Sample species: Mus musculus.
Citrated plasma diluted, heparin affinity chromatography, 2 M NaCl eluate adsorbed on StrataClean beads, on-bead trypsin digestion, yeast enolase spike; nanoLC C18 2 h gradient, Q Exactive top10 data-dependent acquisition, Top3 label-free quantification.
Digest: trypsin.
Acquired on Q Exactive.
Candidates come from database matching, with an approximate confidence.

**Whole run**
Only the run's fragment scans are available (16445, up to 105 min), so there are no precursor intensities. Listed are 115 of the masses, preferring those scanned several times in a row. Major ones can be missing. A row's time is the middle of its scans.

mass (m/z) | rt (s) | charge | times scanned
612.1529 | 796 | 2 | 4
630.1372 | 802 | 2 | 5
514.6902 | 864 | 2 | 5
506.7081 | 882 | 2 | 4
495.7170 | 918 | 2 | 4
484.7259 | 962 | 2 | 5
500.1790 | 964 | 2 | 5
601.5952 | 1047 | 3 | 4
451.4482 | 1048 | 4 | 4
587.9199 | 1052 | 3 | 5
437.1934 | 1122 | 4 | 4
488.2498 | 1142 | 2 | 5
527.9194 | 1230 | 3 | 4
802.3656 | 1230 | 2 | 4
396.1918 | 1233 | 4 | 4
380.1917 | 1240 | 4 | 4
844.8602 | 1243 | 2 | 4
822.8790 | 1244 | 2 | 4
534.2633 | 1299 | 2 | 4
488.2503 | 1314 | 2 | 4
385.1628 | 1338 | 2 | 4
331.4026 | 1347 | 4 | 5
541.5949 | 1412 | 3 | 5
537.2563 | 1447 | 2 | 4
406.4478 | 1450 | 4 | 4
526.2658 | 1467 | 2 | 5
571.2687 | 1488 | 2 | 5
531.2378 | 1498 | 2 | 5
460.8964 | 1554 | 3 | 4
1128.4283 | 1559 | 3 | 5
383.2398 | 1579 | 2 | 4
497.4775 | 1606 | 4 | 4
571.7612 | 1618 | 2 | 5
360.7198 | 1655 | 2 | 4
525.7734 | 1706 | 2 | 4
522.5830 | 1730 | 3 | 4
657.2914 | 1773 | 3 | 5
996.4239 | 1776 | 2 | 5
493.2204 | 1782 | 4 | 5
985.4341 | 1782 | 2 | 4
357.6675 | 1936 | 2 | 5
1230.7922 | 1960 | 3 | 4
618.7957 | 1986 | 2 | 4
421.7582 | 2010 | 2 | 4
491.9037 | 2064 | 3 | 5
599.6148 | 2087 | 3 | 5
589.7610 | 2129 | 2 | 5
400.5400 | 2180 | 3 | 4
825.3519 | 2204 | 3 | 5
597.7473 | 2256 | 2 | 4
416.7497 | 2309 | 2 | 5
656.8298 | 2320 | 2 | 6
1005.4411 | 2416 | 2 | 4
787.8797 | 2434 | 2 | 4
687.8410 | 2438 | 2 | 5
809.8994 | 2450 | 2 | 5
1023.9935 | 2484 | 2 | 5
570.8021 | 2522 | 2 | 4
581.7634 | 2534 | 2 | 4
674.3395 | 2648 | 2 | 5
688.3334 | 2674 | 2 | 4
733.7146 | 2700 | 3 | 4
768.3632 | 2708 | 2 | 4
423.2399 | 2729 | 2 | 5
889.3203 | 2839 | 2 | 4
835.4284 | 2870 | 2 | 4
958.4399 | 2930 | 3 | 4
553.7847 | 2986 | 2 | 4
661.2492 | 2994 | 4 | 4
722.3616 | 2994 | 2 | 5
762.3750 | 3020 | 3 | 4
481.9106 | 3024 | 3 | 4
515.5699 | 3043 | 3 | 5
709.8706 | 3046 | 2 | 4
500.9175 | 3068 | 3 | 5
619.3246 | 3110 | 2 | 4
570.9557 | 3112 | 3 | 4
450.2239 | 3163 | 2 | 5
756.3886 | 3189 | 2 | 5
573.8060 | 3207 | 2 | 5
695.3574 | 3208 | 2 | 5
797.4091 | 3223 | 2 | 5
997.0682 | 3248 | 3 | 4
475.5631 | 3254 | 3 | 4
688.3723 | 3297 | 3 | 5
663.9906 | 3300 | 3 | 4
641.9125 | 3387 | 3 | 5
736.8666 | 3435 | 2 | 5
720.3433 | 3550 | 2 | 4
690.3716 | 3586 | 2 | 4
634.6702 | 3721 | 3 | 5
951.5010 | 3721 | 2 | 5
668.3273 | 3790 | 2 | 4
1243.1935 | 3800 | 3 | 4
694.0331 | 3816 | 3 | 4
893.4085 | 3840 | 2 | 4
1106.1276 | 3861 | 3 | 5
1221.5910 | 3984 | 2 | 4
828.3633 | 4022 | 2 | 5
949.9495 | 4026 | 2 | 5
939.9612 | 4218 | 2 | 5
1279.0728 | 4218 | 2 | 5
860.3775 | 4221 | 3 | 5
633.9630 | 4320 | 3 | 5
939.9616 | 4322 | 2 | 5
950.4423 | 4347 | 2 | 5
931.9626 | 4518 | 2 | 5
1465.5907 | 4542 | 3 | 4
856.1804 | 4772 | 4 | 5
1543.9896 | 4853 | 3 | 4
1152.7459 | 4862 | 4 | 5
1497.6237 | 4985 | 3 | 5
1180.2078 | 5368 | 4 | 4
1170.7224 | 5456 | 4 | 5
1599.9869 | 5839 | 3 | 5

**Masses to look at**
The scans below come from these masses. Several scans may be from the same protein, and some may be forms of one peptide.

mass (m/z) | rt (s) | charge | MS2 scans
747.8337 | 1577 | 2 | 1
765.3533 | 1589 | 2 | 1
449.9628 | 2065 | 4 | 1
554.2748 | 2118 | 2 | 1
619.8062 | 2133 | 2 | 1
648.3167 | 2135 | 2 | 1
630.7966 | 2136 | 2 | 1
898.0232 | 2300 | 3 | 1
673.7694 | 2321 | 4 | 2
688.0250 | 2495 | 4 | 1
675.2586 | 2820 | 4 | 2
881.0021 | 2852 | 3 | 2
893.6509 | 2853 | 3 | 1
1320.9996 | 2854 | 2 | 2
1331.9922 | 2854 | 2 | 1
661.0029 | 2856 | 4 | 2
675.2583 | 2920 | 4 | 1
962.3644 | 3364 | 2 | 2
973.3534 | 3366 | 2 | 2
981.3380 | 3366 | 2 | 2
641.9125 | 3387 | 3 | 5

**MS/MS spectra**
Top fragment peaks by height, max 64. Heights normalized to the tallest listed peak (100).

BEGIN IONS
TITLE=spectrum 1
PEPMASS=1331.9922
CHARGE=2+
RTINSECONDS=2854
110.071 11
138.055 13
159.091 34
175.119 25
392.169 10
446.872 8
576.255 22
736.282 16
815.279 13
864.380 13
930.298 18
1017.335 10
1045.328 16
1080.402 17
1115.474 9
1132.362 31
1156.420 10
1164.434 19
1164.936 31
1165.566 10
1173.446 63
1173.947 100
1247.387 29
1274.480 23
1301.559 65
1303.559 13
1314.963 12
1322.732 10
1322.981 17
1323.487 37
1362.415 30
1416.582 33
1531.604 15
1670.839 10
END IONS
Assigned peaks: -
Candidate peptides: unassigned

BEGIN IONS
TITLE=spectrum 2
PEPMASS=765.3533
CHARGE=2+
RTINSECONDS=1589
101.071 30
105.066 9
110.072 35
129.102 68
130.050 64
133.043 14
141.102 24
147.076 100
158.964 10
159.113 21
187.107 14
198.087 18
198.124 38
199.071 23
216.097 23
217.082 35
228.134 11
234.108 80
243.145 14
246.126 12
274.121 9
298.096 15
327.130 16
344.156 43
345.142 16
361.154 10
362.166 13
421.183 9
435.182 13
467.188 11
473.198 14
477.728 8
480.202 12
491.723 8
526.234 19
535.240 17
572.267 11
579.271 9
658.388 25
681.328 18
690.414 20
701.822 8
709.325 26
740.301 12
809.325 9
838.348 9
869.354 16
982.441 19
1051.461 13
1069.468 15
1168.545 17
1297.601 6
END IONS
Assigned peaks:
147.076: y1 +Q
234.108: y2 +S
362.166: y3 +Q
243.145: b2 +[Carbamidomethyl]-GK
473.198: b4 +DD
572.267: b5 +V
709.325: b6 +H
869.354: b7 +C[Carbamidomethyl]
435.182: b7++
982.441: b8 +L
491.723: b8++
1069.468: b9 +S
535.240: b9++
1168.545: b10 +V
130.050: y1-NH3
216.097: y2-H2O
217.082: y2-NH3
344.156: y3-H2O
345.142: y3-NH3
1051.461: b9-H2O
526.234: b9-H2O++
681.328: a6
159.113: internal SV-CO
187.107: internal SV
228.134: internal VQ
246.126: internal C[Carbamidomethyl]L-CO
274.121: internal C[Carbamidomethyl]L
298.096: internal HC[Carbamidomethyl]
361.154: internal C[Carbamidomethyl]LS
467.188: internal DDVH
101.071: Q immonium
110.072: H immonium
133.043: C(cam) immonium
Candidate peptides:
  [Carbamidomethyl]-GKDDVHC[Carbamidomethyl]LSVQSQ (60%)
  GK[Carbamidomethyl]DDVHC[Carbamidomethyl]LSVQSQ (10%)
Source protein: Insulin-like growth factor-binding protein 3 (Igfbp3, P47878), if the peptide is right

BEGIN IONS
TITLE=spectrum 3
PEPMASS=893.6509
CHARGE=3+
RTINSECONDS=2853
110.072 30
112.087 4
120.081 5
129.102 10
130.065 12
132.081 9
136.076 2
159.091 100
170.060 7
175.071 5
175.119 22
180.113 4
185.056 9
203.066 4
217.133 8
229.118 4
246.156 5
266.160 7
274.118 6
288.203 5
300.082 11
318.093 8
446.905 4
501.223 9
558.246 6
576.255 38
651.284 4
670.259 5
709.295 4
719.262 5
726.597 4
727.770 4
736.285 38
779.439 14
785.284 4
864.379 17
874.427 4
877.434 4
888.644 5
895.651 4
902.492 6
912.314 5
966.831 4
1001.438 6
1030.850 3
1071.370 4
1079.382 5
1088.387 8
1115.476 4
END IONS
Assigned peaks:
175.119: y1 +R
576.255: y5
736.285: y6 +C[Carbamidomethyl]
864.379: y7 +K
1001.438: y8 +H
501.223: y8++
1115.476: y9 +N
558.246: y9++
651.284: y10++ +W
727.770: y11++ +D[Cation:Ca]
785.284: y12++ +D
1088.387: y17++
203.066: b2 +DS
318.093: b3 +D
719.262: y6-NH3
1030.850: y16-H2O++
1079.382: y17-H2O++
185.056: b2-H2O
300.082: b3-H2O
175.071: a2
266.160: internal HK
110.072: H immonium
112.087: R-NH3 immonium
120.081: F immonium
159.091: W immonium
Candidate peptides:
  DSDWPFC[Carbamidomethyl]SDDDWNHKC[Carbamidomethyl]PSGC[Carbamidomethyl]R + a calcium ion in place of two protons (+37.947 Da) (site open) (90%)
Source protein: Fibrinogen alpha chain (Fga, E9PV24)

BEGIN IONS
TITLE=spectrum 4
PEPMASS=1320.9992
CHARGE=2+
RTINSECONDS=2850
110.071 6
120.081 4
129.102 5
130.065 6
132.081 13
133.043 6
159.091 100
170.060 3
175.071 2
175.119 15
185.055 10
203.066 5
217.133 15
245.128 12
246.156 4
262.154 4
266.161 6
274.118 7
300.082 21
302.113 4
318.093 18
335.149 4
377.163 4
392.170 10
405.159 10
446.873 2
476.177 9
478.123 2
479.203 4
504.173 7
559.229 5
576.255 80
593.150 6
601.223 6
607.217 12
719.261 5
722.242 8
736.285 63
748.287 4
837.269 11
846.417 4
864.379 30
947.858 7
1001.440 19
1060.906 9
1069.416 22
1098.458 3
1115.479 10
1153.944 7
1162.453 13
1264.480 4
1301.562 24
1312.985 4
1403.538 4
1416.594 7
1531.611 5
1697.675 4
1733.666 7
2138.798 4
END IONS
Relative to scan 3, the neutral mass is about 37.95 Da lighter. Recurring here: scan 3's b2, b3, y1, y5, y6, y7, y8 and y9. Shifted by that mass, divided by the ion's charge: that scan's y17++ to 1069.416.
Assigned peaks:
175.119: y1 +R
335.149: y2 +C[Carbamidomethyl]
392.170: y3 +G
479.203: y4 +S
576.255: y5 +P
736.285: y6 +C[Carbamidomethyl]
864.379: y7 +K
1001.440: y8 +H
1115.479: y9 +N
1301.562: y10 +W
1416.594: y11 +D
1531.611: y12 +D
1733.666: y14 +SD
1069.416: y17++ +PFC[Carbamidomethyl]
1162.453: y18++ +W
203.066: b2 +DS
318.093: b3 +D
504.173: b4 +W
601.223: b5 +P
748.287: b6 +F
559.229: y5-NH3
719.261: y6-NH3
1098.458: y9-NH3
1060.906: y17-NH3++
185.055: b2-H2O
300.082: b3-H2O
175.071: a2
476.177: a4
217.133: internal PF-CO
245.128: internal PF
266.161: internal HK
274.118: internal DW-CO
302.113: internal DW
405.159: internal PFC[Carbamidomethyl]
478.123: internal C[Carbamidomethyl]SDD
607.217: internal PFC[Carbamidomethyl]SD
722.242: internal PFC[Carbamidomethyl]SDD
110.071: H immonium
120.081: F immonium
133.043: C(cam) immonium
159.091: W immonium
Candidate peptides:
  DSDWPFC[Carbamidomethyl]SDDDWNHKC[Carbamidomethyl]PSGC[Carbamidomethyl]R (99%)
Source protein: Fibrinogen alpha chain (Fga, E9PV24)

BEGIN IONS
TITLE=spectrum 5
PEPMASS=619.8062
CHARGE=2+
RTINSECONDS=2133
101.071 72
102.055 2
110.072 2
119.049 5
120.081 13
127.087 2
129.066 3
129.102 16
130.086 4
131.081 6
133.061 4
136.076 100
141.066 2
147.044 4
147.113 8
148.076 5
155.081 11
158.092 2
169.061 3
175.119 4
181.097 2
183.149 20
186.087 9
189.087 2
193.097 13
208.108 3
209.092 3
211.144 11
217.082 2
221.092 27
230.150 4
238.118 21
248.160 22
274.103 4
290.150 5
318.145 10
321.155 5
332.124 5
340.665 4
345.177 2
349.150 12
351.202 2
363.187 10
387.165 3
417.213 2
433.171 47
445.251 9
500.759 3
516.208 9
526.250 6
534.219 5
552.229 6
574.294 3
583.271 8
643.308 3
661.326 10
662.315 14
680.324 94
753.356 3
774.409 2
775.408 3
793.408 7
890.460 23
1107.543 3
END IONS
Assigned peaks:
147.113: y1 +K
248.160: y2 +T
363.187: y3 +D
526.250: y4 +Y
583.271: y5 +G
680.324: y6 +P
340.665: y6++
793.408: y7 +L
890.460: y8 +P
221.092: b2 +YG
349.150: b3 +Q
129.102: y1-H2O
130.086: y1-NH3
230.150: y2-H2O
345.177: y3-H2O
662.315: y6-H2O
500.759: y9-H2O++
332.124: b3-NH3
193.097: a2
321.155: a3
127.087: internal PG-CO
155.081: internal PG
158.092: internal GQ-CO
183.149: internal PL-CO
186.087: internal GQ
189.087: internal DT-CO
211.144: internal PL
217.082: internal DT
318.145: internal PGY
433.171: internal PGYD
534.219: internal PGYDT
643.308: internal PLPGYD
101.071: Q immonium
136.076: Y immonium
Candidate peptides:
  YGQPLPGYDTK (99%)
Source protein: Insulin-like growth factor-binding protein 3 (Igfbp3, P47878)

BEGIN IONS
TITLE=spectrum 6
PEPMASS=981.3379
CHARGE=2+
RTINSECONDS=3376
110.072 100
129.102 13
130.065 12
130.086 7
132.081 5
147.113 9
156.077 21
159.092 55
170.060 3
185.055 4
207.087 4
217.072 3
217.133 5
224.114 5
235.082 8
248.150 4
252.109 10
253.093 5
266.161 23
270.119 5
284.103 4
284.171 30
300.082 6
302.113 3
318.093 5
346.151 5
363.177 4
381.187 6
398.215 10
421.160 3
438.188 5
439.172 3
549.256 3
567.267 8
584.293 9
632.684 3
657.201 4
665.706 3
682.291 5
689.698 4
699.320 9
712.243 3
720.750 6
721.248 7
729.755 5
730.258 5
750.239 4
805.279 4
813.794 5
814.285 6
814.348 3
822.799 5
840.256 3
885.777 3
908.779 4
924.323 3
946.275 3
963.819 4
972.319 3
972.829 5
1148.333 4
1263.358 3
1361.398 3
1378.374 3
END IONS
Relative to scan 3, the neutral mass is about 717.27 Da lighter. Recurring here: that scan's b3. Shifted by that mass, divided by the ion's charge: scan 3's y7 to 147.113 (y1 here), y8 to 284.171 (y2 here), y9 to 398.215 (y3 here), y17++ to 729.755 (y11++ here).
Assigned peaks:
147.113: y1 +K
284.171: y2 +H
398.215: y3 +N
584.293: y4 +W
699.320: y5 +D
814.348: y6 +D
729.755: y11++
822.799: y12++ +W
318.093: b3 +DSD
1148.333: b9
1263.358: b10 +D
1378.374: b11 +D
129.102: y1-H2O
130.086: y1-NH3
266.161: y2-H2O
381.187: y3-NH3
567.267: y4-NH3
682.291: y5-NH3
720.750: y11-H2O++
721.248: y11-NH3++
813.794: y12-H2O++
814.285: y12-NH3++
185.055: b2-H2O
300.082: b3-H2O
972.829: precursor-NH3++
224.114: internal NH-CO
252.109: internal NH
302.113: internal DW
438.188: internal WNH
110.072: H immonium
159.092: W immonium
730.258: y11++ 13C
Candidate peptides:
  DSDWPFC[Carbamidomethyl]SDDDWNHK plus a calcium ion in place of two protons (+37.947 Da), site not determined (90%)
Source protein: Fibrinogen alpha chain (Fga, E9PV24)

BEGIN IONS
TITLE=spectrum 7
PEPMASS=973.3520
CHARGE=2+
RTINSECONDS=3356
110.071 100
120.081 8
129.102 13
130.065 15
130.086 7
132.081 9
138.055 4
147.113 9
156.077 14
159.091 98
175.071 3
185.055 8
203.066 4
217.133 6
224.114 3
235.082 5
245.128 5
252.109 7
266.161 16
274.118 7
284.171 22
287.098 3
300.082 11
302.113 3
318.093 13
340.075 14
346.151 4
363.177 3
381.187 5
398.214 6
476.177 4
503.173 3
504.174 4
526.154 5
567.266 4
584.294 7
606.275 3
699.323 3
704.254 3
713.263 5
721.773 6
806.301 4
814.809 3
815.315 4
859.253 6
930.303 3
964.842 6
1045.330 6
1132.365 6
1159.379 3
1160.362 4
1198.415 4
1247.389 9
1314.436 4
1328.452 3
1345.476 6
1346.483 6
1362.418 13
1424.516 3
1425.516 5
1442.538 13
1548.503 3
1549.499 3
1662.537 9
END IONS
Compared with scan 6, this peptide measures about 15.97 Da lighter. The peaks in common include scan 6's b3, y1, y2, y3, y4 and y5. Moved by the same mass, divided by the ion's charge: scan 6's b9 to 1132.365, b10 to 1247.389, b11 to 1362.418, y11++ to 721.773, y12++ to 814.809.
Assigned peaks:
147.113: y1 +K
284.171: y2 +H
398.214: y3 +N
584.294: y4 +W
699.323: y5 +D
476.177: y7++ +D[Cation:Na]D
1198.415: y9 +C[Carbamidomethyl]S
1345.476: y10 +F
1442.538: y11 +P
721.773: y11++
814.809: y12++ +W
203.066: b2 +DS
318.093: b3 +D
504.174: b4 +W
1132.365: b9
1247.389: b10 +D
1362.418: b11 +D
1548.503: b12 +W
1662.537: b13 +N
129.102: y1-H2O
130.086: y1-NH3
266.161: y2-H2O
381.187: y3-NH3
567.266: y4-NH3
1328.452: y10-NH3
1424.516: y11-H2O
1425.516: y11-NH3
713.263: y11-NH3++
806.301: y12-NH3++
185.055: b2-H2O
300.082: b3-H2O
175.071: a2
964.842: precursor-NH3++
217.133: internal PF-CO
224.114: internal NH-CO
245.128: internal PF
252.109: internal NH
274.118: internal DW-CO
302.113: internal DW
340.075: internal SD[Cation:Na]D
110.071: H immonium
120.081: F immonium
159.091: W immonium
815.315: y12++ 13C
1346.483: y10 13C
1549.499: b12 13C
Candidate peptides:
  DSDWPFC[Carbamidomethyl]SDDDWNHK + a sodium ion in place of a proton (+21.982 Da) (site open) (90%)
Source protein: Fibrinogen alpha chain (Fga, E9PV24)

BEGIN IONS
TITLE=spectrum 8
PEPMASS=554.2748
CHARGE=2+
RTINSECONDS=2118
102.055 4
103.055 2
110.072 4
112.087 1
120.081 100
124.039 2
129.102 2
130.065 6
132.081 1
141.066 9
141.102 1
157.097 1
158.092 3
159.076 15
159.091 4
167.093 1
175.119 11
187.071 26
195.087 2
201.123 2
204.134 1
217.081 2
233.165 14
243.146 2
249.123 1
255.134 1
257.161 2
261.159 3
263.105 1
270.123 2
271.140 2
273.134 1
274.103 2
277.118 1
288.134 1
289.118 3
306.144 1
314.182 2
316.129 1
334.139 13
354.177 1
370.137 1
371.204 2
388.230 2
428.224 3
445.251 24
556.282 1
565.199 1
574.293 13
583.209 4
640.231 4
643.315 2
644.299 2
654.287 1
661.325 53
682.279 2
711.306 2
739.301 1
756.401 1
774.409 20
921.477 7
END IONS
Assigned peaks:
175.119: y1 +R
388.230: y4 +GGV
445.251: y5 +G
574.293: y6 +E
661.325: y7 +S
774.409: y8 +L
921.477: y9 +F
187.071: b2 +GE
334.139: b3 +F
158.092: y1-NH3
257.161: y2-NH3
314.182: y3-NH3
371.204: y4-NH3
428.224: y5-NH3
556.282: y6-H2O
643.315: y7-H2O
644.299: y7-NH3
756.401: y8-H2O
316.129: b3-H2O
159.076: a2
306.144: a3
129.102: internal GV-CO
157.097: internal GV
201.123: internal LS
217.081: internal SE
233.165: internal FL-CO
249.123: internal EF-CO
261.159: internal FL
271.140: internal GGGV
274.103: internal SEG
277.118: internal EF
102.055: E immonium
112.087: R-NH3 immonium
120.081: F immonium
Candidate peptides:
  GEFLSEGGGVR (99%)
Source protein: Fibrinogen alpha chain (Fga, E9PV24)

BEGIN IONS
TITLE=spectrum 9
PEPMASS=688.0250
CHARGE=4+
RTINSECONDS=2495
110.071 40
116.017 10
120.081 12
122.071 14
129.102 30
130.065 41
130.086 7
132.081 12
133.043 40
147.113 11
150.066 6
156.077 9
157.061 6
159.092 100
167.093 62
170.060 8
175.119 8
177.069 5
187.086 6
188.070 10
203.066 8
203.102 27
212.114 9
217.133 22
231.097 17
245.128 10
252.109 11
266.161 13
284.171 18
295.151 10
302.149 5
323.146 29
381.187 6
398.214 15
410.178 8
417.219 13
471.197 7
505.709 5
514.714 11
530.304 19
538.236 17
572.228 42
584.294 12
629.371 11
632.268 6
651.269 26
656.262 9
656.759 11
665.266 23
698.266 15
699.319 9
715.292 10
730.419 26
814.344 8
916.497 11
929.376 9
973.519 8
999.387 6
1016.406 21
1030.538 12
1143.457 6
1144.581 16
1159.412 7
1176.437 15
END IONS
Compared with scan 6, the neutral mass is about 787.41 Da heavier. The peaks in common include that scan's y1, y2, y3, y4, y5 and y6.
Assigned peaks:
147.113: y1 +K
284.171: y2 +H
398.214: y3 +N
584.294: y4 +W
699.319: y5 +D
814.344: y6 +D
929.376: y7 +D
1016.406: y8 +S
1176.437: y9 +C[Carbamidomethyl]
323.146: b2 +[Carbamidomethyl]-HQ
410.178: b3 +S
538.236: b4 +Q
698.266: b5 +C[Carbamidomethyl]
471.197: b7++ +KD
514.714: b8++ +S
1143.457: b9 +D
572.228: b9++
665.266: b10++ +W
129.102: y1-H2O
130.086: y1-NH3
266.161: y2-H2O
381.187: y3-NH3
999.387: y8-NH3
1159.412: y9-NH3
505.709: b8-H2O++
656.262: b10-H2O++
656.759: b10-NH3++
167.093: a1
295.151: a2
203.066: internal DS
217.133: internal PF-CO
245.128: internal PF
252.109: internal NH
110.071: H immonium
120.081: F immonium
133.043: C(cam) immonium
159.092: W immonium
Candidate peptides:
  [Carbamidomethyl]-HQSQC[Carbamidomethyl]KDSDWPFC[Carbamidomethyl]SDDDWNHK (60%)
  H[Carbamidomethyl]QSQC[Carbamidomethyl]KDSDWPFC[Carbamidomethyl]SDDDWNHK (15%)
Source protein: Fibrinogen alpha chain (Fga, E9PV24), if the peptide is right

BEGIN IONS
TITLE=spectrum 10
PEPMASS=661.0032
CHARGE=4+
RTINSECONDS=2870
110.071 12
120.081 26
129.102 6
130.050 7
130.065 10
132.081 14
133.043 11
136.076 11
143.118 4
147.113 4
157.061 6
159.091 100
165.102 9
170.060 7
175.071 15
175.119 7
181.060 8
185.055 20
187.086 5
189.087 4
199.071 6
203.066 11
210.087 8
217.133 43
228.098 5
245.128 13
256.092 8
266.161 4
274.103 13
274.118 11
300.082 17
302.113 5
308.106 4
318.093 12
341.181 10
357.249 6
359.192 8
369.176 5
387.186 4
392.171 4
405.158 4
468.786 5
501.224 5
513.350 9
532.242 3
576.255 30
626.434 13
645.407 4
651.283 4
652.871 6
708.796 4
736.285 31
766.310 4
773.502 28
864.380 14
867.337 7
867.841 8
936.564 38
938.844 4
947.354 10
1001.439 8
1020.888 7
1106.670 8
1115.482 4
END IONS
The same neutral mass as scan 4, in a different charge state and at about the same time. Recurring here: scan 4's b3, y1, y3, y5, y6, y7, y8 and y9.
Assigned peaks:
175.119: y1 +R
392.171: y3 +GC[Carbamidomethyl]
576.255: y5 +PS
736.285: y6 +C[Carbamidomethyl]
864.380: y7 +K
1001.439: y8 +H
501.224: y8++
1115.482: y9 +N
651.283: y10++ +W
708.796: y11++ +D
766.310: y12++ +D
867.337: y14++ +SD
947.354: y15++ +C[Carbamidomethyl]
1020.888: y16++ +F
203.066: b2 +DS
318.093: b3 +D
938.844: y15-NH3++
185.055: b2-H2O
300.082: b3-H2O
175.071: a2
217.133: internal PF-CO
245.128: internal PF
266.161: internal HK
274.118: internal DW-CO
302.113: internal DW
308.106: internal FC[Carbamidomethyl]
405.158: internal PFC[Carbamidomethyl]
110.071: H immonium
120.081: F immonium
133.043: C(cam) immonium
159.091: W immonium
867.841: y14++ 13C
Candidate peptides:
  DSDWPFC[Carbamidomethyl]SDDDWNHKC[Carbamidomethyl]PSGC[Carbamidomethyl]R (99%)
Source protein: Fibrinogen alpha chain (Fga, E9PV24)

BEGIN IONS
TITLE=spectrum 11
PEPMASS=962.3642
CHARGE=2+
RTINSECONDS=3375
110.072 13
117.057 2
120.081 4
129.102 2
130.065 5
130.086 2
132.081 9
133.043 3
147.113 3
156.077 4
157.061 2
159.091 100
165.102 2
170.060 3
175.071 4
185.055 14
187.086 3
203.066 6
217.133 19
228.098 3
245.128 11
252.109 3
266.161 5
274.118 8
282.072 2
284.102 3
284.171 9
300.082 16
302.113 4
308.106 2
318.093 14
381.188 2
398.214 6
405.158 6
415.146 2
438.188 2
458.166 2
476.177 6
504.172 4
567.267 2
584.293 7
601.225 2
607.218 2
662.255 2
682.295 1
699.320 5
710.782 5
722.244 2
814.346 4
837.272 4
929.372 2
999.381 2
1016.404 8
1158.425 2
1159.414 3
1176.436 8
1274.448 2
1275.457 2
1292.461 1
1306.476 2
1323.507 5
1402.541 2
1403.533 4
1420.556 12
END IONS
Against scan 7, the neutral mass is about 21.98 Da lighter. The peaks in common include that scan's b2, b3, b4, y1, y2, y3, y4 and y5. Shifted by that mass, divided by the ion's charge: scan 7's y9 to 1176.436, y10 to 1323.507, y11 to 1420.556, y11++ to 710.782.
Assigned peaks:
147.113: y1 +K
284.171: y2 +H
398.214: y3 +N
584.293: y4 +W
699.320: y5 +D
814.346: y6 +D
929.372: y7 +D
1016.404: y8 +S
1176.436: y9 +C[Carbamidomethyl]
1323.507: y10 +F
662.255: y10++
1420.556: y11 +P
710.782: y11++
203.066: b2 +DS
318.093: b3 +D
504.172: b4 +W
601.225: b5 +P
129.102: y1-H2O
130.086: y1-NH3
266.161: y2-H2O
381.188: y3-NH3
567.267: y4-NH3
682.295: y5-NH3
999.381: y8-NH3
1158.425: y9-H2O
1159.414: y9-NH3
1306.476: y10-NH3
1402.541: y11-H2O
1403.533: y11-NH3
185.055: b2-H2O
300.082: b3-H2O
175.071: a2
476.177: a4
217.133: internal PF-CO
245.128: internal PF
252.109: internal NH
274.118: internal DW-CO
302.113: internal DW
308.106: internal FC[Carbamidomethyl]
405.158: internal PFC[Carbamidomethyl]
438.188: internal WNH
607.218: internal PFC[Carbamidomethyl]SD
722.244: internal PFC[Carbamidomethyl]SDD
110.072: H immonium
120.081: F immonium
133.043: C(cam) immonium
159.091: W immonium
Candidate peptides:
  DSDWPFC[Carbamidomethyl]SDDDWNHK (99%)
Source protein: Fibrinogen alpha chain (Fga, E9PV24)

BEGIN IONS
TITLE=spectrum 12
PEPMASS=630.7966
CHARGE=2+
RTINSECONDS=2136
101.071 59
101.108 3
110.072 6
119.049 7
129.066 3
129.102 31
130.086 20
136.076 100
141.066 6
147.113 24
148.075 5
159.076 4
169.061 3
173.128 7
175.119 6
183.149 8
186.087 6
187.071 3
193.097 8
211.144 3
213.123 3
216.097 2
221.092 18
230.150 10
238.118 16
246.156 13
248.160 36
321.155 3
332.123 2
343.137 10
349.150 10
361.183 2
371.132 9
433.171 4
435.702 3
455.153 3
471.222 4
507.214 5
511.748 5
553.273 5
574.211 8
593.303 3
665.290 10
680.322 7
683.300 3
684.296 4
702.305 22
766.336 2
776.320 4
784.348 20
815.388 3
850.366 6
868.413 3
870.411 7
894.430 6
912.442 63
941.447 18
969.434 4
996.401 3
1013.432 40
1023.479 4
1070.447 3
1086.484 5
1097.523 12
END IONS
Relative to scan 5, this peptide measures about 21.98 Da heavier. Shared peaks include that scan's b2, b3, y1 and y2. Shifted by that mass: scan 5's y6 to 702.305, y7 to 815.388, y8 to 912.442.
Assigned peaks:
147.113: y1 +K
248.160: y2 +T
702.305: y6
815.388: y7 +L
912.442: y8 +P
1097.523: y10 +GQ
221.092: b2 +YG
349.150: b3 +Q
1013.432: b9
129.102: y1-H2O
130.086: y1-NH3
230.150: y2-H2O
684.296: y6-H2O
894.430: y8-H2O
1023.479: y9-NH3
511.748: y9-H2O++
332.123: b3-NH3
996.401: b9-NH3
193.097: a2
321.155: a3
183.149: internal PL-CO
186.087: internal GQ
211.144: internal PL
455.153: internal PGYD[Cation:Na]
665.290: internal PLPGYD[Cation:Na]
101.071: Q immonium
101.108: K immonium
136.076: Y immonium
Candidate peptides:
  YGQPLPGYDTK, carrying a sodium ion in place of a proton (+21.982 Da) at an undetermined site (90%)
Source protein: Insulin-like growth factor-binding protein 3 (Igfbp3, P47878)

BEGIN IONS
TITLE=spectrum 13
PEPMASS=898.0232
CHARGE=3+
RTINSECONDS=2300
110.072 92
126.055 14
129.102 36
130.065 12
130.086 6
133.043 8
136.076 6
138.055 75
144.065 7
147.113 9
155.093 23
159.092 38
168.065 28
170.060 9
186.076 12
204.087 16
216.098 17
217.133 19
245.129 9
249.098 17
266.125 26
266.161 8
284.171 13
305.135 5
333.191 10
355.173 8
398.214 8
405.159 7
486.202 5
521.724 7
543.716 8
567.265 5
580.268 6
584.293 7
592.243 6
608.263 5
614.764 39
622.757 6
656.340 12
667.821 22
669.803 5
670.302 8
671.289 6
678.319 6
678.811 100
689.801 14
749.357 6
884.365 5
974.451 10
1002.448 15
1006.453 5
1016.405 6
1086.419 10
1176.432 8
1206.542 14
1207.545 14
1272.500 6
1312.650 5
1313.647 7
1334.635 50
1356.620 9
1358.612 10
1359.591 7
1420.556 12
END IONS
Against scan 11, the neutral mass is about 768.33 Da heavier. Recurring here: that scan's y1, y2, y3, y4, y8, y9 and y11. Moved by the same mass: that scan's b3 to 1086.419 (b9 here), b4 to 1272.500 (b10 here).
Assigned peaks:
147.113: y1 +K
284.171: y2 +H
398.214: y3 +N
584.293: y4 +W
1016.405: y8
1176.432: y9 +C[Carbamidomethyl]
1420.556: y11 +PF
266.125: b2 +HQ
884.365: b7
486.202: b8++ +S
1086.419: b9 +D
543.716: b9++
1272.500: b10 +W
129.102: y1-H2O
130.086: y1-NH3
266.161: y2-H2O
567.265: y4-NH3
249.098: b2-NH3
405.159: internal PFC[Carbamidomethyl]
110.072: H immonium
133.043: C(cam) immonium
159.092: W immonium
Candidate peptides:
  HQSQC[Carbamidomethyl]KDSDWPFC[Carbamidomethyl]SDDDWNHK (99%)
Source protein: Fibrinogen alpha chain (Fga, E9PV24)

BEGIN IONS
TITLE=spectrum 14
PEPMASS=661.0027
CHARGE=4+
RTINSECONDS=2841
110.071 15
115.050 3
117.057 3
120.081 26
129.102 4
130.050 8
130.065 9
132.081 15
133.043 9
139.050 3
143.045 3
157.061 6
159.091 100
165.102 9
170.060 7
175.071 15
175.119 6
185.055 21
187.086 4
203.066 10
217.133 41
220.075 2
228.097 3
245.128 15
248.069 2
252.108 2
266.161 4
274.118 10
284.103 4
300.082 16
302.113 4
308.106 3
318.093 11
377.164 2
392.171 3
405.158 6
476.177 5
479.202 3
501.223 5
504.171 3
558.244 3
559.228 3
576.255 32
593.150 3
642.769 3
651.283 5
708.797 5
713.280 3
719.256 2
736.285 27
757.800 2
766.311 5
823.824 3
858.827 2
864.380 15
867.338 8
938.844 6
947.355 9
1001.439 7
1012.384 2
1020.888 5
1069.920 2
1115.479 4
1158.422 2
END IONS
The same precursor as scan 10 and at about the same time. Shared peaks include that scan's y8++, y9, y10++, y11++, y12++, y14++, y15++ and y16++.
Assigned peaks:
175.119: y1 +R
392.171: y3 +GC[Carbamidomethyl]
479.202: y4 +S
576.255: y5 +P
736.285: y6 +C[Carbamidomethyl]
864.380: y7 +K
1001.439: y8 +H
501.223: y8++
1115.479: y9 +N
558.244: y9++
651.283: y10++ +W
708.797: y11++ +D
766.311: y12++ +D
823.824: y13++ +D
867.338: y14++ +S
947.355: y15++ +C[Carbamidomethyl]
1020.888: y16++ +F
713.280: y17+++ +P
203.066: b2 +DS
318.093: b3 +D
504.171: b4 +W
559.228: y5-NH3
719.256: y6-NH3
642.769: y10-NH3++
757.800: y12-NH3++
858.827: y14-NH3++
938.844: y15-NH3++
1012.384: y16-NH3++
185.055: b2-H2O
300.082: b3-H2O
175.071: a2
476.177: a4
217.133: internal PF-CO
220.075: internal C[Carbamidomethyl]S-CO
245.128: internal PF
248.069: internal C[Carbamidomethyl]S
252.108: internal NH
266.161: internal HK
274.118: internal DW-CO
302.113: internal DW
308.106: internal FC[Carbamidomethyl]
405.158: internal PFC[Carbamidomethyl]
110.071: H immonium
120.081: F immonium
133.043: C(cam) immonium
159.091: W immonium
Candidate peptides:
  DSDWPFC[Carbamidomethyl]SDDDWNHKC[Carbamidomethyl]PSGC[Carbamidomethyl]R (99%)
Source protein: Fibrinogen alpha chain (Fga, E9PV24)

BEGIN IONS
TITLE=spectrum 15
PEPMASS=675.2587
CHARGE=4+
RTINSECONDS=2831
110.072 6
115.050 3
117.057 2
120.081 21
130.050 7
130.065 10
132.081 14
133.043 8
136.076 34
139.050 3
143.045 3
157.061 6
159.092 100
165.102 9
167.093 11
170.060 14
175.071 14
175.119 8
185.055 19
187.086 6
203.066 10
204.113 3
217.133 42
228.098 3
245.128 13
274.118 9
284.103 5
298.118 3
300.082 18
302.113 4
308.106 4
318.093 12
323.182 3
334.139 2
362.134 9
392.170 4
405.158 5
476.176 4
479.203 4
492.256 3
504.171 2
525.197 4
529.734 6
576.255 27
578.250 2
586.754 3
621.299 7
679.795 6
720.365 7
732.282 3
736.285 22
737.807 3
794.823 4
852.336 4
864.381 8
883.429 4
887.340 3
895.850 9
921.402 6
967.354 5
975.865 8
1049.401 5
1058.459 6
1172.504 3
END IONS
Against scan 4, the neutral mass is about 57.02 Da heavier. Recurring here: that scan's b3, b4, y1, y3, y4, y5, y6 and y7. Shifted by that mass: scan 4's y8 to 1058.459, y9 to 1172.504.
Assigned peaks:
175.119: y1 +R
392.170: y3 +GC[Carbamidomethyl]
479.203: y4 +S
576.255: y5 +P
736.285: y6 +C[Carbamidomethyl]
864.381: y7 +K
1058.459: y8 +H[Carbamidomethyl]
529.734: y8++
1172.504: y9 +N
586.754: y9++
679.795: y10++ +W
794.823: y12++ +DD
852.336: y13++ +D
895.850: y14++ +S
975.865: y15++ +C[Carbamidomethyl]
1049.401: y16++ +F
732.282: y17+++ +P
203.066: b2 +DS
318.093: b3 +D
504.171: b4 +W
887.340: y14-NH3++
967.354: y15-NH3++
185.055: b2-H2O
300.082: b3-H2O
175.071: a2
476.176: a4
217.133: internal PF-CO
245.128: internal PF
274.118: internal DW-CO
302.113: internal DW
308.106: internal FC[Carbamidomethyl]
323.182: internal H[Carbamidomethyl]K
405.158: internal PFC[Carbamidomethyl]
110.072: H immonium
120.081: F immonium
133.043: C(cam) immonium
159.092: W immonium
Candidate peptides:
  DSDWPFC[Carbamidomethyl]SDDDWNH[Carbamidomethyl]KC[Carbamidomethyl]PSGC[Carbamidomethyl]R (60%)
  DSDWPFC[Carbamidomethyl]SDDDWNHK[Carbamidomethyl]C[Carbamidomethyl]PSGC[Carbamidomethyl]R (10%)
Source protein: Fibrinogen alpha chain (Fga, E9PV24), if the peptide is right

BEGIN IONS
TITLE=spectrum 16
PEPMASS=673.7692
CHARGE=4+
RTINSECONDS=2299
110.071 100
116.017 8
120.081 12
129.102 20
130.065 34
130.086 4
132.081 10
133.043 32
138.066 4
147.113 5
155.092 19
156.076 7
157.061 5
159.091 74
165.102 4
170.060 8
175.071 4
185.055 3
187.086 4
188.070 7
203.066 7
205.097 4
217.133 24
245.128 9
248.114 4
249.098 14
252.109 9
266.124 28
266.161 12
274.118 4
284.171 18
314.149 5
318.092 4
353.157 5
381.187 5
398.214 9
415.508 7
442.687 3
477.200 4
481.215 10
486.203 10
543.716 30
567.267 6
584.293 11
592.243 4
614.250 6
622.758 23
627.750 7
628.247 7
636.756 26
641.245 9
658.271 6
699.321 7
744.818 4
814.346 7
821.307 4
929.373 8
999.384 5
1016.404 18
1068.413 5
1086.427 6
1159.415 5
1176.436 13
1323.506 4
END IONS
The same neutral mass as scan 13, at another charge and at about the same time. Shared peaks include that scan's b9, b9++, y1, y2, y3, y4, y8 and y9.
Assigned peaks:
147.113: y1 +K
284.171: y2 +H
398.214: y3 +N
584.293: y4 +W
699.321: y5 +D
814.346: y6 +D
929.373: y7 +D
1016.404: y8 +S
1176.436: y9 +C[Carbamidomethyl]
1323.506: y10 +F
266.124: b2 +HQ
353.157: b3 +S
481.215: b4 +Q
641.245: b5 +C[Carbamidomethyl]
442.687: b7++ +KD
486.203: b8++ +S
1086.427: b9 +D
543.716: b9++
636.756: b10++ +W
129.102: y1-H2O
130.086: y1-NH3
266.161: y2-H2O
381.187: y3-NH3
567.267: y4-NH3
999.384: y8-NH3
1159.415: y9-NH3
248.114: b2-H2O
249.098: b2-NH3
477.200: b8-H2O++
1068.413: b9-H2O
627.750: b10-H2O++
628.247: b10-NH3++
175.071: internal DS-CO
185.055: internal DS-H2O
203.066: internal DS
217.133: internal PF-CO
245.128: internal PF
252.109: internal NH
318.092: internal DSD
110.071: H immonium
120.081: F immonium
133.043: C(cam) immonium
159.091: W immonium
Candidate peptides:
  HQSQC[Carbamidomethyl]KDSDWPFC[Carbamidomethyl]SDDDWNHK (99%)
Source protein: Fibrinogen alpha chain (Fga, E9PV24)

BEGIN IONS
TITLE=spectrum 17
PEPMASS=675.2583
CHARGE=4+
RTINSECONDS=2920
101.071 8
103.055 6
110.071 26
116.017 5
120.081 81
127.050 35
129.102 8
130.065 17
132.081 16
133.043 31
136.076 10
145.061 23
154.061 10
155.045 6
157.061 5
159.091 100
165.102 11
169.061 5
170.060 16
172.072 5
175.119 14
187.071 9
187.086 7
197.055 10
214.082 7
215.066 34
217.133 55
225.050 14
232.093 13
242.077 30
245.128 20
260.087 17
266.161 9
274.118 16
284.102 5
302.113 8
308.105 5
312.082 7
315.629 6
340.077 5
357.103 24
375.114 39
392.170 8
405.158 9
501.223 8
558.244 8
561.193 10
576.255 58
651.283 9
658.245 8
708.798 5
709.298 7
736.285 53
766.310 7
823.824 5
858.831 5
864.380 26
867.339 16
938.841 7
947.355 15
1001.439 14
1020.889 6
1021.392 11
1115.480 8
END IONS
Compared with scan 4, the neutral mass is about 57.02 Da heavier. Shared peaks include scan 4's y1, y3, y5, y6, y7, y8 and y9. Moved by the same mass: scan 4's b2 to 260.087, b3 to 375.114, b4 to 561.193, b5 to 658.245.
Assigned peaks:
175.119: y1 +R
392.170: y3 +GC[Carbamidomethyl]
576.255: y5 +PS
736.285: y6 +C[Carbamidomethyl]
864.380: y7 +K
1001.439: y8 +H
501.223: y8++
1115.480: y9 +N
558.244: y9++
651.283: y10++ +W
708.798: y11++ +D
766.310: y12++ +D
823.824: y13++ +D
867.339: y14++ +S
947.355: y15++ +C[Carbamidomethyl]
1020.889: y16++ +F
260.087: b2 +[Carbamidomethyl]-DS
375.114: b3 +D
561.193: b4 +W
658.245: b5 +P
858.831: y14-NH3++
938.841: y15-NH3++
242.077: b2-H2O
357.103: b3-H2O
145.061: a1
232.093: a2
217.133: internal PF-CO
245.128: internal PF
266.161: internal HK
274.118: internal DW-CO
302.113: internal DW
308.105: internal FC[Carbamidomethyl]
405.158: internal PFC[Carbamidomethyl]
110.071: H immonium
120.081: F immonium
133.043: C(cam) immonium
159.091: W immonium
709.298: y11++ 13C
1021.392: y16++ 13C
Candidate peptides:
  [Carbamidomethyl]-DSDWPFC[Carbamidomethyl]SDDDWNHKC[Carbamidomethyl]PSGC[Carbamidomethyl]R (70%)
  D[Carbamidomethyl]SDWPFC[Carbamidomethyl]SDDDWNHKC[Carbamidomethyl]PSGC[Carbamidomethyl]R (5%)
Source protein: Fibrinogen alpha chain (Fga, E9PV24), if the peptide is right

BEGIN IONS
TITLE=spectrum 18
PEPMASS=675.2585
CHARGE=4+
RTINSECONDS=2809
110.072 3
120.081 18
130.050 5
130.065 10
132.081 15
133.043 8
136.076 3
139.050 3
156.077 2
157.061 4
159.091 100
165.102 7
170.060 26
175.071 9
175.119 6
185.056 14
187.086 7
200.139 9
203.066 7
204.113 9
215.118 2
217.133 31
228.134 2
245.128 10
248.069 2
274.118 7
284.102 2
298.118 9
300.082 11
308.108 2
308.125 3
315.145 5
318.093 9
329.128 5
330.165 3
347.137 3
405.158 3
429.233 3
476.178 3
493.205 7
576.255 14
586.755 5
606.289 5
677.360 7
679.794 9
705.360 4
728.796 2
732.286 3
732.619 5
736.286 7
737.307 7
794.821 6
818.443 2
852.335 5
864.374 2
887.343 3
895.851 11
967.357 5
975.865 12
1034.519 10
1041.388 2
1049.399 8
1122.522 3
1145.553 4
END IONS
Relative to scan 4, this peptide measures about 57.02 Da heavier. Recurring here: scan 4's b2, b3, y1, y5, y6 and y7.
Assigned peaks:
175.119: y1 +R
576.255: y5
736.286: y6 +C[Carbamidomethyl]
864.374: y7 +K
586.755: y9++ +NH[Carbamidomethyl]
679.794: y10++ +W
737.307: y11++ +D
794.821: y12++ +D
852.335: y13++ +D
895.851: y14++ +S
975.865: y15++ +C[Carbamidomethyl]
1049.399: y16++ +F
732.286: y17+++ +P
203.066: b2 +DS
318.093: b3 +D
728.796: y11-NH3++
887.343: y14-NH3++
967.357: y15-NH3++
185.056: b2-H2O
300.082: b3-H2O
175.071: a2
217.133: internal PF-CO
245.128: internal PF
248.069: internal C[Carbamidomethyl]S
308.108: internal FC[Carbamidomethyl]
405.158: internal PFC[Carbamidomethyl]
110.072: H immonium
120.081: F immonium
133.043: C(cam) immonium
159.091: W immonium
732.619: y17+++ 13C
Candidate peptides:
  DSDWPFC[Carbamidomethyl]SDDDWNH[Carbamidomethyl]KC[Carbamidomethyl]PSGC[Carbamidomethyl]R (70%)
Source protein: Fibrinogen alpha chain (Fga, E9PV24), if the peptide is right

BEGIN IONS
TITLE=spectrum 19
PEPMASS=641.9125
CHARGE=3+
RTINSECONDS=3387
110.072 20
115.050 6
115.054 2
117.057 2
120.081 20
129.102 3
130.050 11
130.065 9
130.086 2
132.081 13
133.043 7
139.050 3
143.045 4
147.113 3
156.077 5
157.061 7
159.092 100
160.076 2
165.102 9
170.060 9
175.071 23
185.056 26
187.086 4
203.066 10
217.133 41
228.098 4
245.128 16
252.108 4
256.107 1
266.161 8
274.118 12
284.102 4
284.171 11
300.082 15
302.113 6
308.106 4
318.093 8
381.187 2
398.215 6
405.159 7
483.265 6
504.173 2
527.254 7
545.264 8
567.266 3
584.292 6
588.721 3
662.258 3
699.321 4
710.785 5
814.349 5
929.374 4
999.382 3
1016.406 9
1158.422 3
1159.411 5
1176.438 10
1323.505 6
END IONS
The same neutral mass as scan 11, in a different charge state and at about the same time. The peaks in common include scan 11's y5, y6, y7, y8, y9, y10, y10++ and y11++.
Assigned peaks:
147.113: y1 +K
284.171: y2 +H
398.215: y3 +N
584.292: y4 +W
699.321: y5 +D
814.349: y6 +D
929.374: y7 +D
1016.406: y8 +S
1176.438: y9 +C[Carbamidomethyl]
588.721: y9++
1323.505: y10 +F
662.258: y10++
710.785: y11++ +P
203.066: b2 +DS
318.093: b3 +D
504.173: b4 +W
129.102: y1-H2O
130.086: y1-NH3
266.161: y2-H2O
381.187: y3-NH3
567.266: y4-NH3
999.382: y8-NH3
1158.422: y9-H2O
1159.411: y9-NH3
185.056: b2-H2O
300.082: b3-H2O
175.071: a2
217.133: internal PF-CO
245.128: internal PF
252.108: internal NH
274.118: internal DW-CO
302.113: internal DW
308.106: internal FC[Carbamidomethyl]
405.159: internal PFC[Carbamidomethyl]
110.072: H immonium
120.081: F immonium
133.043: C(cam) immonium
159.092: W immonium
Candidate peptides:
  DSDWPFC[Carbamidomethyl]SDDDWNHK (99%)
Source protein: Fibrinogen alpha chain (Fga, E9PV24)

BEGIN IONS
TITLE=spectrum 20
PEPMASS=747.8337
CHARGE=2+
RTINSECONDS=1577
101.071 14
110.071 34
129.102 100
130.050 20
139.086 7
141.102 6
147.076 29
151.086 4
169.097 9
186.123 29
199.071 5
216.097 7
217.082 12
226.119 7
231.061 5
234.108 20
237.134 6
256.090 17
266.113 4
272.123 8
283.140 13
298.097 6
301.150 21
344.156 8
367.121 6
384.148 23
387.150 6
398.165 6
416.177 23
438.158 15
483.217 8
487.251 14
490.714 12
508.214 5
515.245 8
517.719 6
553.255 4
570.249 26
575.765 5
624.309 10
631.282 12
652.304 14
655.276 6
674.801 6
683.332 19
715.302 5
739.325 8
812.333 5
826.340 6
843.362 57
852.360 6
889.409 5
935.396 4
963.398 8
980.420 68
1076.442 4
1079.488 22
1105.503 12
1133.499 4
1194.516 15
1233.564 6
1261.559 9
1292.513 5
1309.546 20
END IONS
Assigned peaks: -
Candidate peptides: not identified

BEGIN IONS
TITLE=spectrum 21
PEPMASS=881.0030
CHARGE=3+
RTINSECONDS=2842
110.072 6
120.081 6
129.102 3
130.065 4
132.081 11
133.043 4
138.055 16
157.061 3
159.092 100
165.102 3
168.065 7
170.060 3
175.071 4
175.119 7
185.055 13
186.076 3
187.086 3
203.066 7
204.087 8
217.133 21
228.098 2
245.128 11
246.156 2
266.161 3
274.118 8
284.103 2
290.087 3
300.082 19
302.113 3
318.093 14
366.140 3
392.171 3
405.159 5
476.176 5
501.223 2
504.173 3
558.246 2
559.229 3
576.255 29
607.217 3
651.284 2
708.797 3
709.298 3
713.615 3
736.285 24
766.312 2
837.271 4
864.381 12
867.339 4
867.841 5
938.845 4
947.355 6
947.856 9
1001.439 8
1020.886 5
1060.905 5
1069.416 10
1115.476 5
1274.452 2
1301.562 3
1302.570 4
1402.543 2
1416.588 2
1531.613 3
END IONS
The same neutral mass as scan 4, at another charge and at about the same time. Recurring here: that scan's y6, y7, y8, y9, y10, y11, y12 and y17++.
Assigned peaks:
175.119: y1 +R
392.171: y3 +GC[Carbamidomethyl]
576.255: y5 +PS
736.285: y6 +C[Carbamidomethyl]
864.381: y7 +K
1001.439: y8 +H
501.223: y8++
1115.476: y9 +N
558.246: y9++
1301.562: y10 +W
651.284: y10++
1416.588: y11 +D
708.797: y11++
1531.613: y12 +D
766.312: y12++
867.339: y14++ +SD
947.355: y15++ +C[Carbamidomethyl]
1020.886: y16++ +F
1069.416: y17++ +P
203.066: b2 +DS
318.093: b3 +D
504.173: b4 +W
559.229: y5-NH3
938.845: y15-NH3++
1060.905: y17-NH3++
185.055: b2-H2O
300.082: b3-H2O
175.071: a2
476.176: a4
217.133: internal PF-CO
245.128: internal PF
266.161: internal HK
274.118: internal DW-CO
302.113: internal DW
405.159: internal PFC[Carbamidomethyl]
607.217: internal PFC[Carbamidomethyl]SD
110.072: H immonium
120.081: F immonium
133.043: C(cam) immonium
159.092: W immonium
709.298: y11++ 13C
867.841: y14++ 13C
947.856: y15++ 13C
1302.570: y10 13C
Candidate peptides:
  DSDWPFC[Carbamidomethyl]SDDDWNHKC[Carbamidomethyl]PSGC[Carbamidomethyl]R (99%)
Source protein: Fibrinogen alpha chain (Fga, E9PV24)

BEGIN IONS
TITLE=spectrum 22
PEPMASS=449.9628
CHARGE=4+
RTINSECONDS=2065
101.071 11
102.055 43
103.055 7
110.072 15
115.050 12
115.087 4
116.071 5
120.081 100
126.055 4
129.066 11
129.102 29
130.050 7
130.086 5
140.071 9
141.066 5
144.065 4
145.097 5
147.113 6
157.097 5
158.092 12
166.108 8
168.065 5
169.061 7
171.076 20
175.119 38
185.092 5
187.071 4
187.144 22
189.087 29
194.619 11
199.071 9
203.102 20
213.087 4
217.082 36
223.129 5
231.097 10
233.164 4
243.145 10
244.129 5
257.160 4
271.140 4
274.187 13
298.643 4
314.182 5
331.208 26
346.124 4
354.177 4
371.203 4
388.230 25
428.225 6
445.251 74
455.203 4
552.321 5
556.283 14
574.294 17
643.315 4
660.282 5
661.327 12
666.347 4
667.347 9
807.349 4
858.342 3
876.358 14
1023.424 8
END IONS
Relative to scan 8, this peptide measures about 689.29 Da heavier. Shared peaks include that scan's y1, y4, y5, y6 and y7. Moved by the same mass: scan 8's b2 to 876.358 (b8 here), b3 to 1023.424 (b9 here).
Assigned peaks:
175.119: y1 +R
274.187: y2 +V
331.208: y3 +G
166.108: y3++
388.230: y4 +G
194.619: y4++
445.251: y5 +G
223.129: y5++
574.294: y6 +E
661.327: y7 +S
217.082: b2 +TD
876.358: b8
1023.424: b9 +F
158.092: y1-NH3
257.160: y2-NH3
314.182: y3-NH3
371.203: y4-NH3
428.225: y5-NH3
556.283: y6-H2O
643.315: y7-H2O
199.071: b2-H2O
858.342: b8-H2O
189.087: a2
115.050: internal GG
129.102: internal GV-CO
157.097: internal GV
169.061: internal GE-H2O
187.071: internal GE
203.102: internal TE-CO
213.087: internal TE-H2O
231.097: internal TE
244.129: internal DK
271.140: internal GGGV
346.124: internal DTE
102.055: E immonium
120.081: F immonium
Candidate peptides:
  TDTEDKGEFLSEGGGVR (99%)
Source protein: Fibrinogen alpha chain (Fga, E9PV24)

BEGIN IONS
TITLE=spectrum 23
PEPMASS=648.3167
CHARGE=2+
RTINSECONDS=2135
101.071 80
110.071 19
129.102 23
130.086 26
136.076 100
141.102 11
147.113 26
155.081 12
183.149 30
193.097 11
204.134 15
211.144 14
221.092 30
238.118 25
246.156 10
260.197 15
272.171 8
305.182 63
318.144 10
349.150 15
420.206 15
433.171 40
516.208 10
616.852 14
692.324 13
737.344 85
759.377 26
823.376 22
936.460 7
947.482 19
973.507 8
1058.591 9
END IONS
Assigned peaks:
147.113: y1 +K
420.206: y3 +D[Carbamidomethyl]T
737.344: y6 +PGY
947.482: y8 +PL
221.092: b2 +YG
349.150: b3 +Q
129.102: y1-H2O
130.086: y1-NH3
193.097: a2
155.081: internal PG
183.149: internal PL-CO
211.144: internal PL
318.144: internal PGY
101.071: Q immonium
136.076: Y immonium
Candidate peptides:
  YGQPLPGYD[Carbamidomethyl]TK (25%)
  YGQPLPGYDTK[Carbamidomethyl] (10%)
Source protein: Insulin-like growth factor-binding protein 3 (Igfbp3, P47878), if the peptide is right

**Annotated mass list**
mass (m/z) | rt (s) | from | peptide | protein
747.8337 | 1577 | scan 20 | unknown | -
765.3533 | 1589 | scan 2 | [Carbamidomethyl]-GKDDVHC[Carbamidomethyl]LSVQSQ (uncertain) | Igfbp3, if the peptide is right
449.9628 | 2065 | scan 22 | TDTEDKGEFLSEGGGVR | Fga
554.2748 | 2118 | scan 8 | GEFLSEGGGVR | Fga
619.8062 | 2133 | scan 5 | YGQPLPGYDTK | Igfbp3
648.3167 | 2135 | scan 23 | YGQPLPGYD[Carbamidomethyl]TK (only a guess) | Igfbp3, if the peptide is right
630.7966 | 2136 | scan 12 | YGQPLPGYDTK, carrying a sodium ion in place of a proton (+21.982 Da) at an undetermined site | Igfbp3
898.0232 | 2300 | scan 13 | HQSQC[Carbamidomethyl]KDSDWPFC[Carbamidomethyl]SDDDWNHK | Fga
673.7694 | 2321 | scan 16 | HQSQC[Carbamidomethyl]KDSDWPFC[Carbamidomethyl]SDDDWNHK | Fga
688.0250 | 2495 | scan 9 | [Carbamidomethyl]-HQSQC[Carbamidomethyl]KDSDWPFC[Carbamidomethyl]SDDDWNHK (uncertain) | Fga, if the peptide is right
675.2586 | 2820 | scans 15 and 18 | DSDWPFC[Carbamidomethyl]SDDDWNH[Carbamidomethyl]KC[Carbamidomethyl]PSGC[Carbamidomethyl]R (uncertain) | Fga, if the peptide is right
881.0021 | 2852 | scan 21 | DSDWPFC[Carbamidomethyl]SDDDWNHKC[Carbamidomethyl]PSGC[Carbamidomethyl]R | Fga
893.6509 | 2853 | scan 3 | DSDWPFC[Carbamidomethyl]SDDDWNHKC[Carbamidomethyl]PSGC[Carbamidomethyl]R with a calcium ion in place of two protons (+37.947 Da); the site is not settled | Fga
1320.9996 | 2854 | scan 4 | DSDWPFC[Carbamidomethyl]SDDDWNHKC[Carbamidomethyl]PSGC[Carbamidomethyl]R | Fga
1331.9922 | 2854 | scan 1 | unknown | -
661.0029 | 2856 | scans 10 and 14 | DSDWPFC[Carbamidomethyl]SDDDWNHKC[Carbamidomethyl]PSGC[Carbamidomethyl]R | Fga
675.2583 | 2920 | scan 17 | [Carbamidomethyl]-DSDWPFC[Carbamidomethyl]SDDDWNHKC[Carbamidomethyl]PSGC[Carbamidomethyl]R (uncertain) | Fga, if the peptide is right
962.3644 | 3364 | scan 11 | DSDWPFC[Carbamidomethyl]SDDDWNHK | Fga
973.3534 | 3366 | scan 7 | DSDWPFC[Carbamidomethyl]SDDDWNHK plus a sodium ion in place of a proton (+21.982 Da), site not determined | Fga
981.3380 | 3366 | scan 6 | DSDWPFC[Carbamidomethyl]SDDDWNHK, carrying a calcium ion in place of two protons (+37.947 Da) at an undetermined site | Fga
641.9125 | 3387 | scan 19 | DSDWPFC[Carbamidomethyl]SDDDWNHK | Fga

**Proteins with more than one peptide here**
- Scans 3, 4, 6, 7, 8, 10, 11, 13, 14, 16, 19, 21 and 22: 5 peptides of Fibrinogen alpha chain (Fga, E9PV24). These scans cover residues 20-36 and 44-70 of its 789 residues. Scans 9, 15, 17 and 18 may belong here too.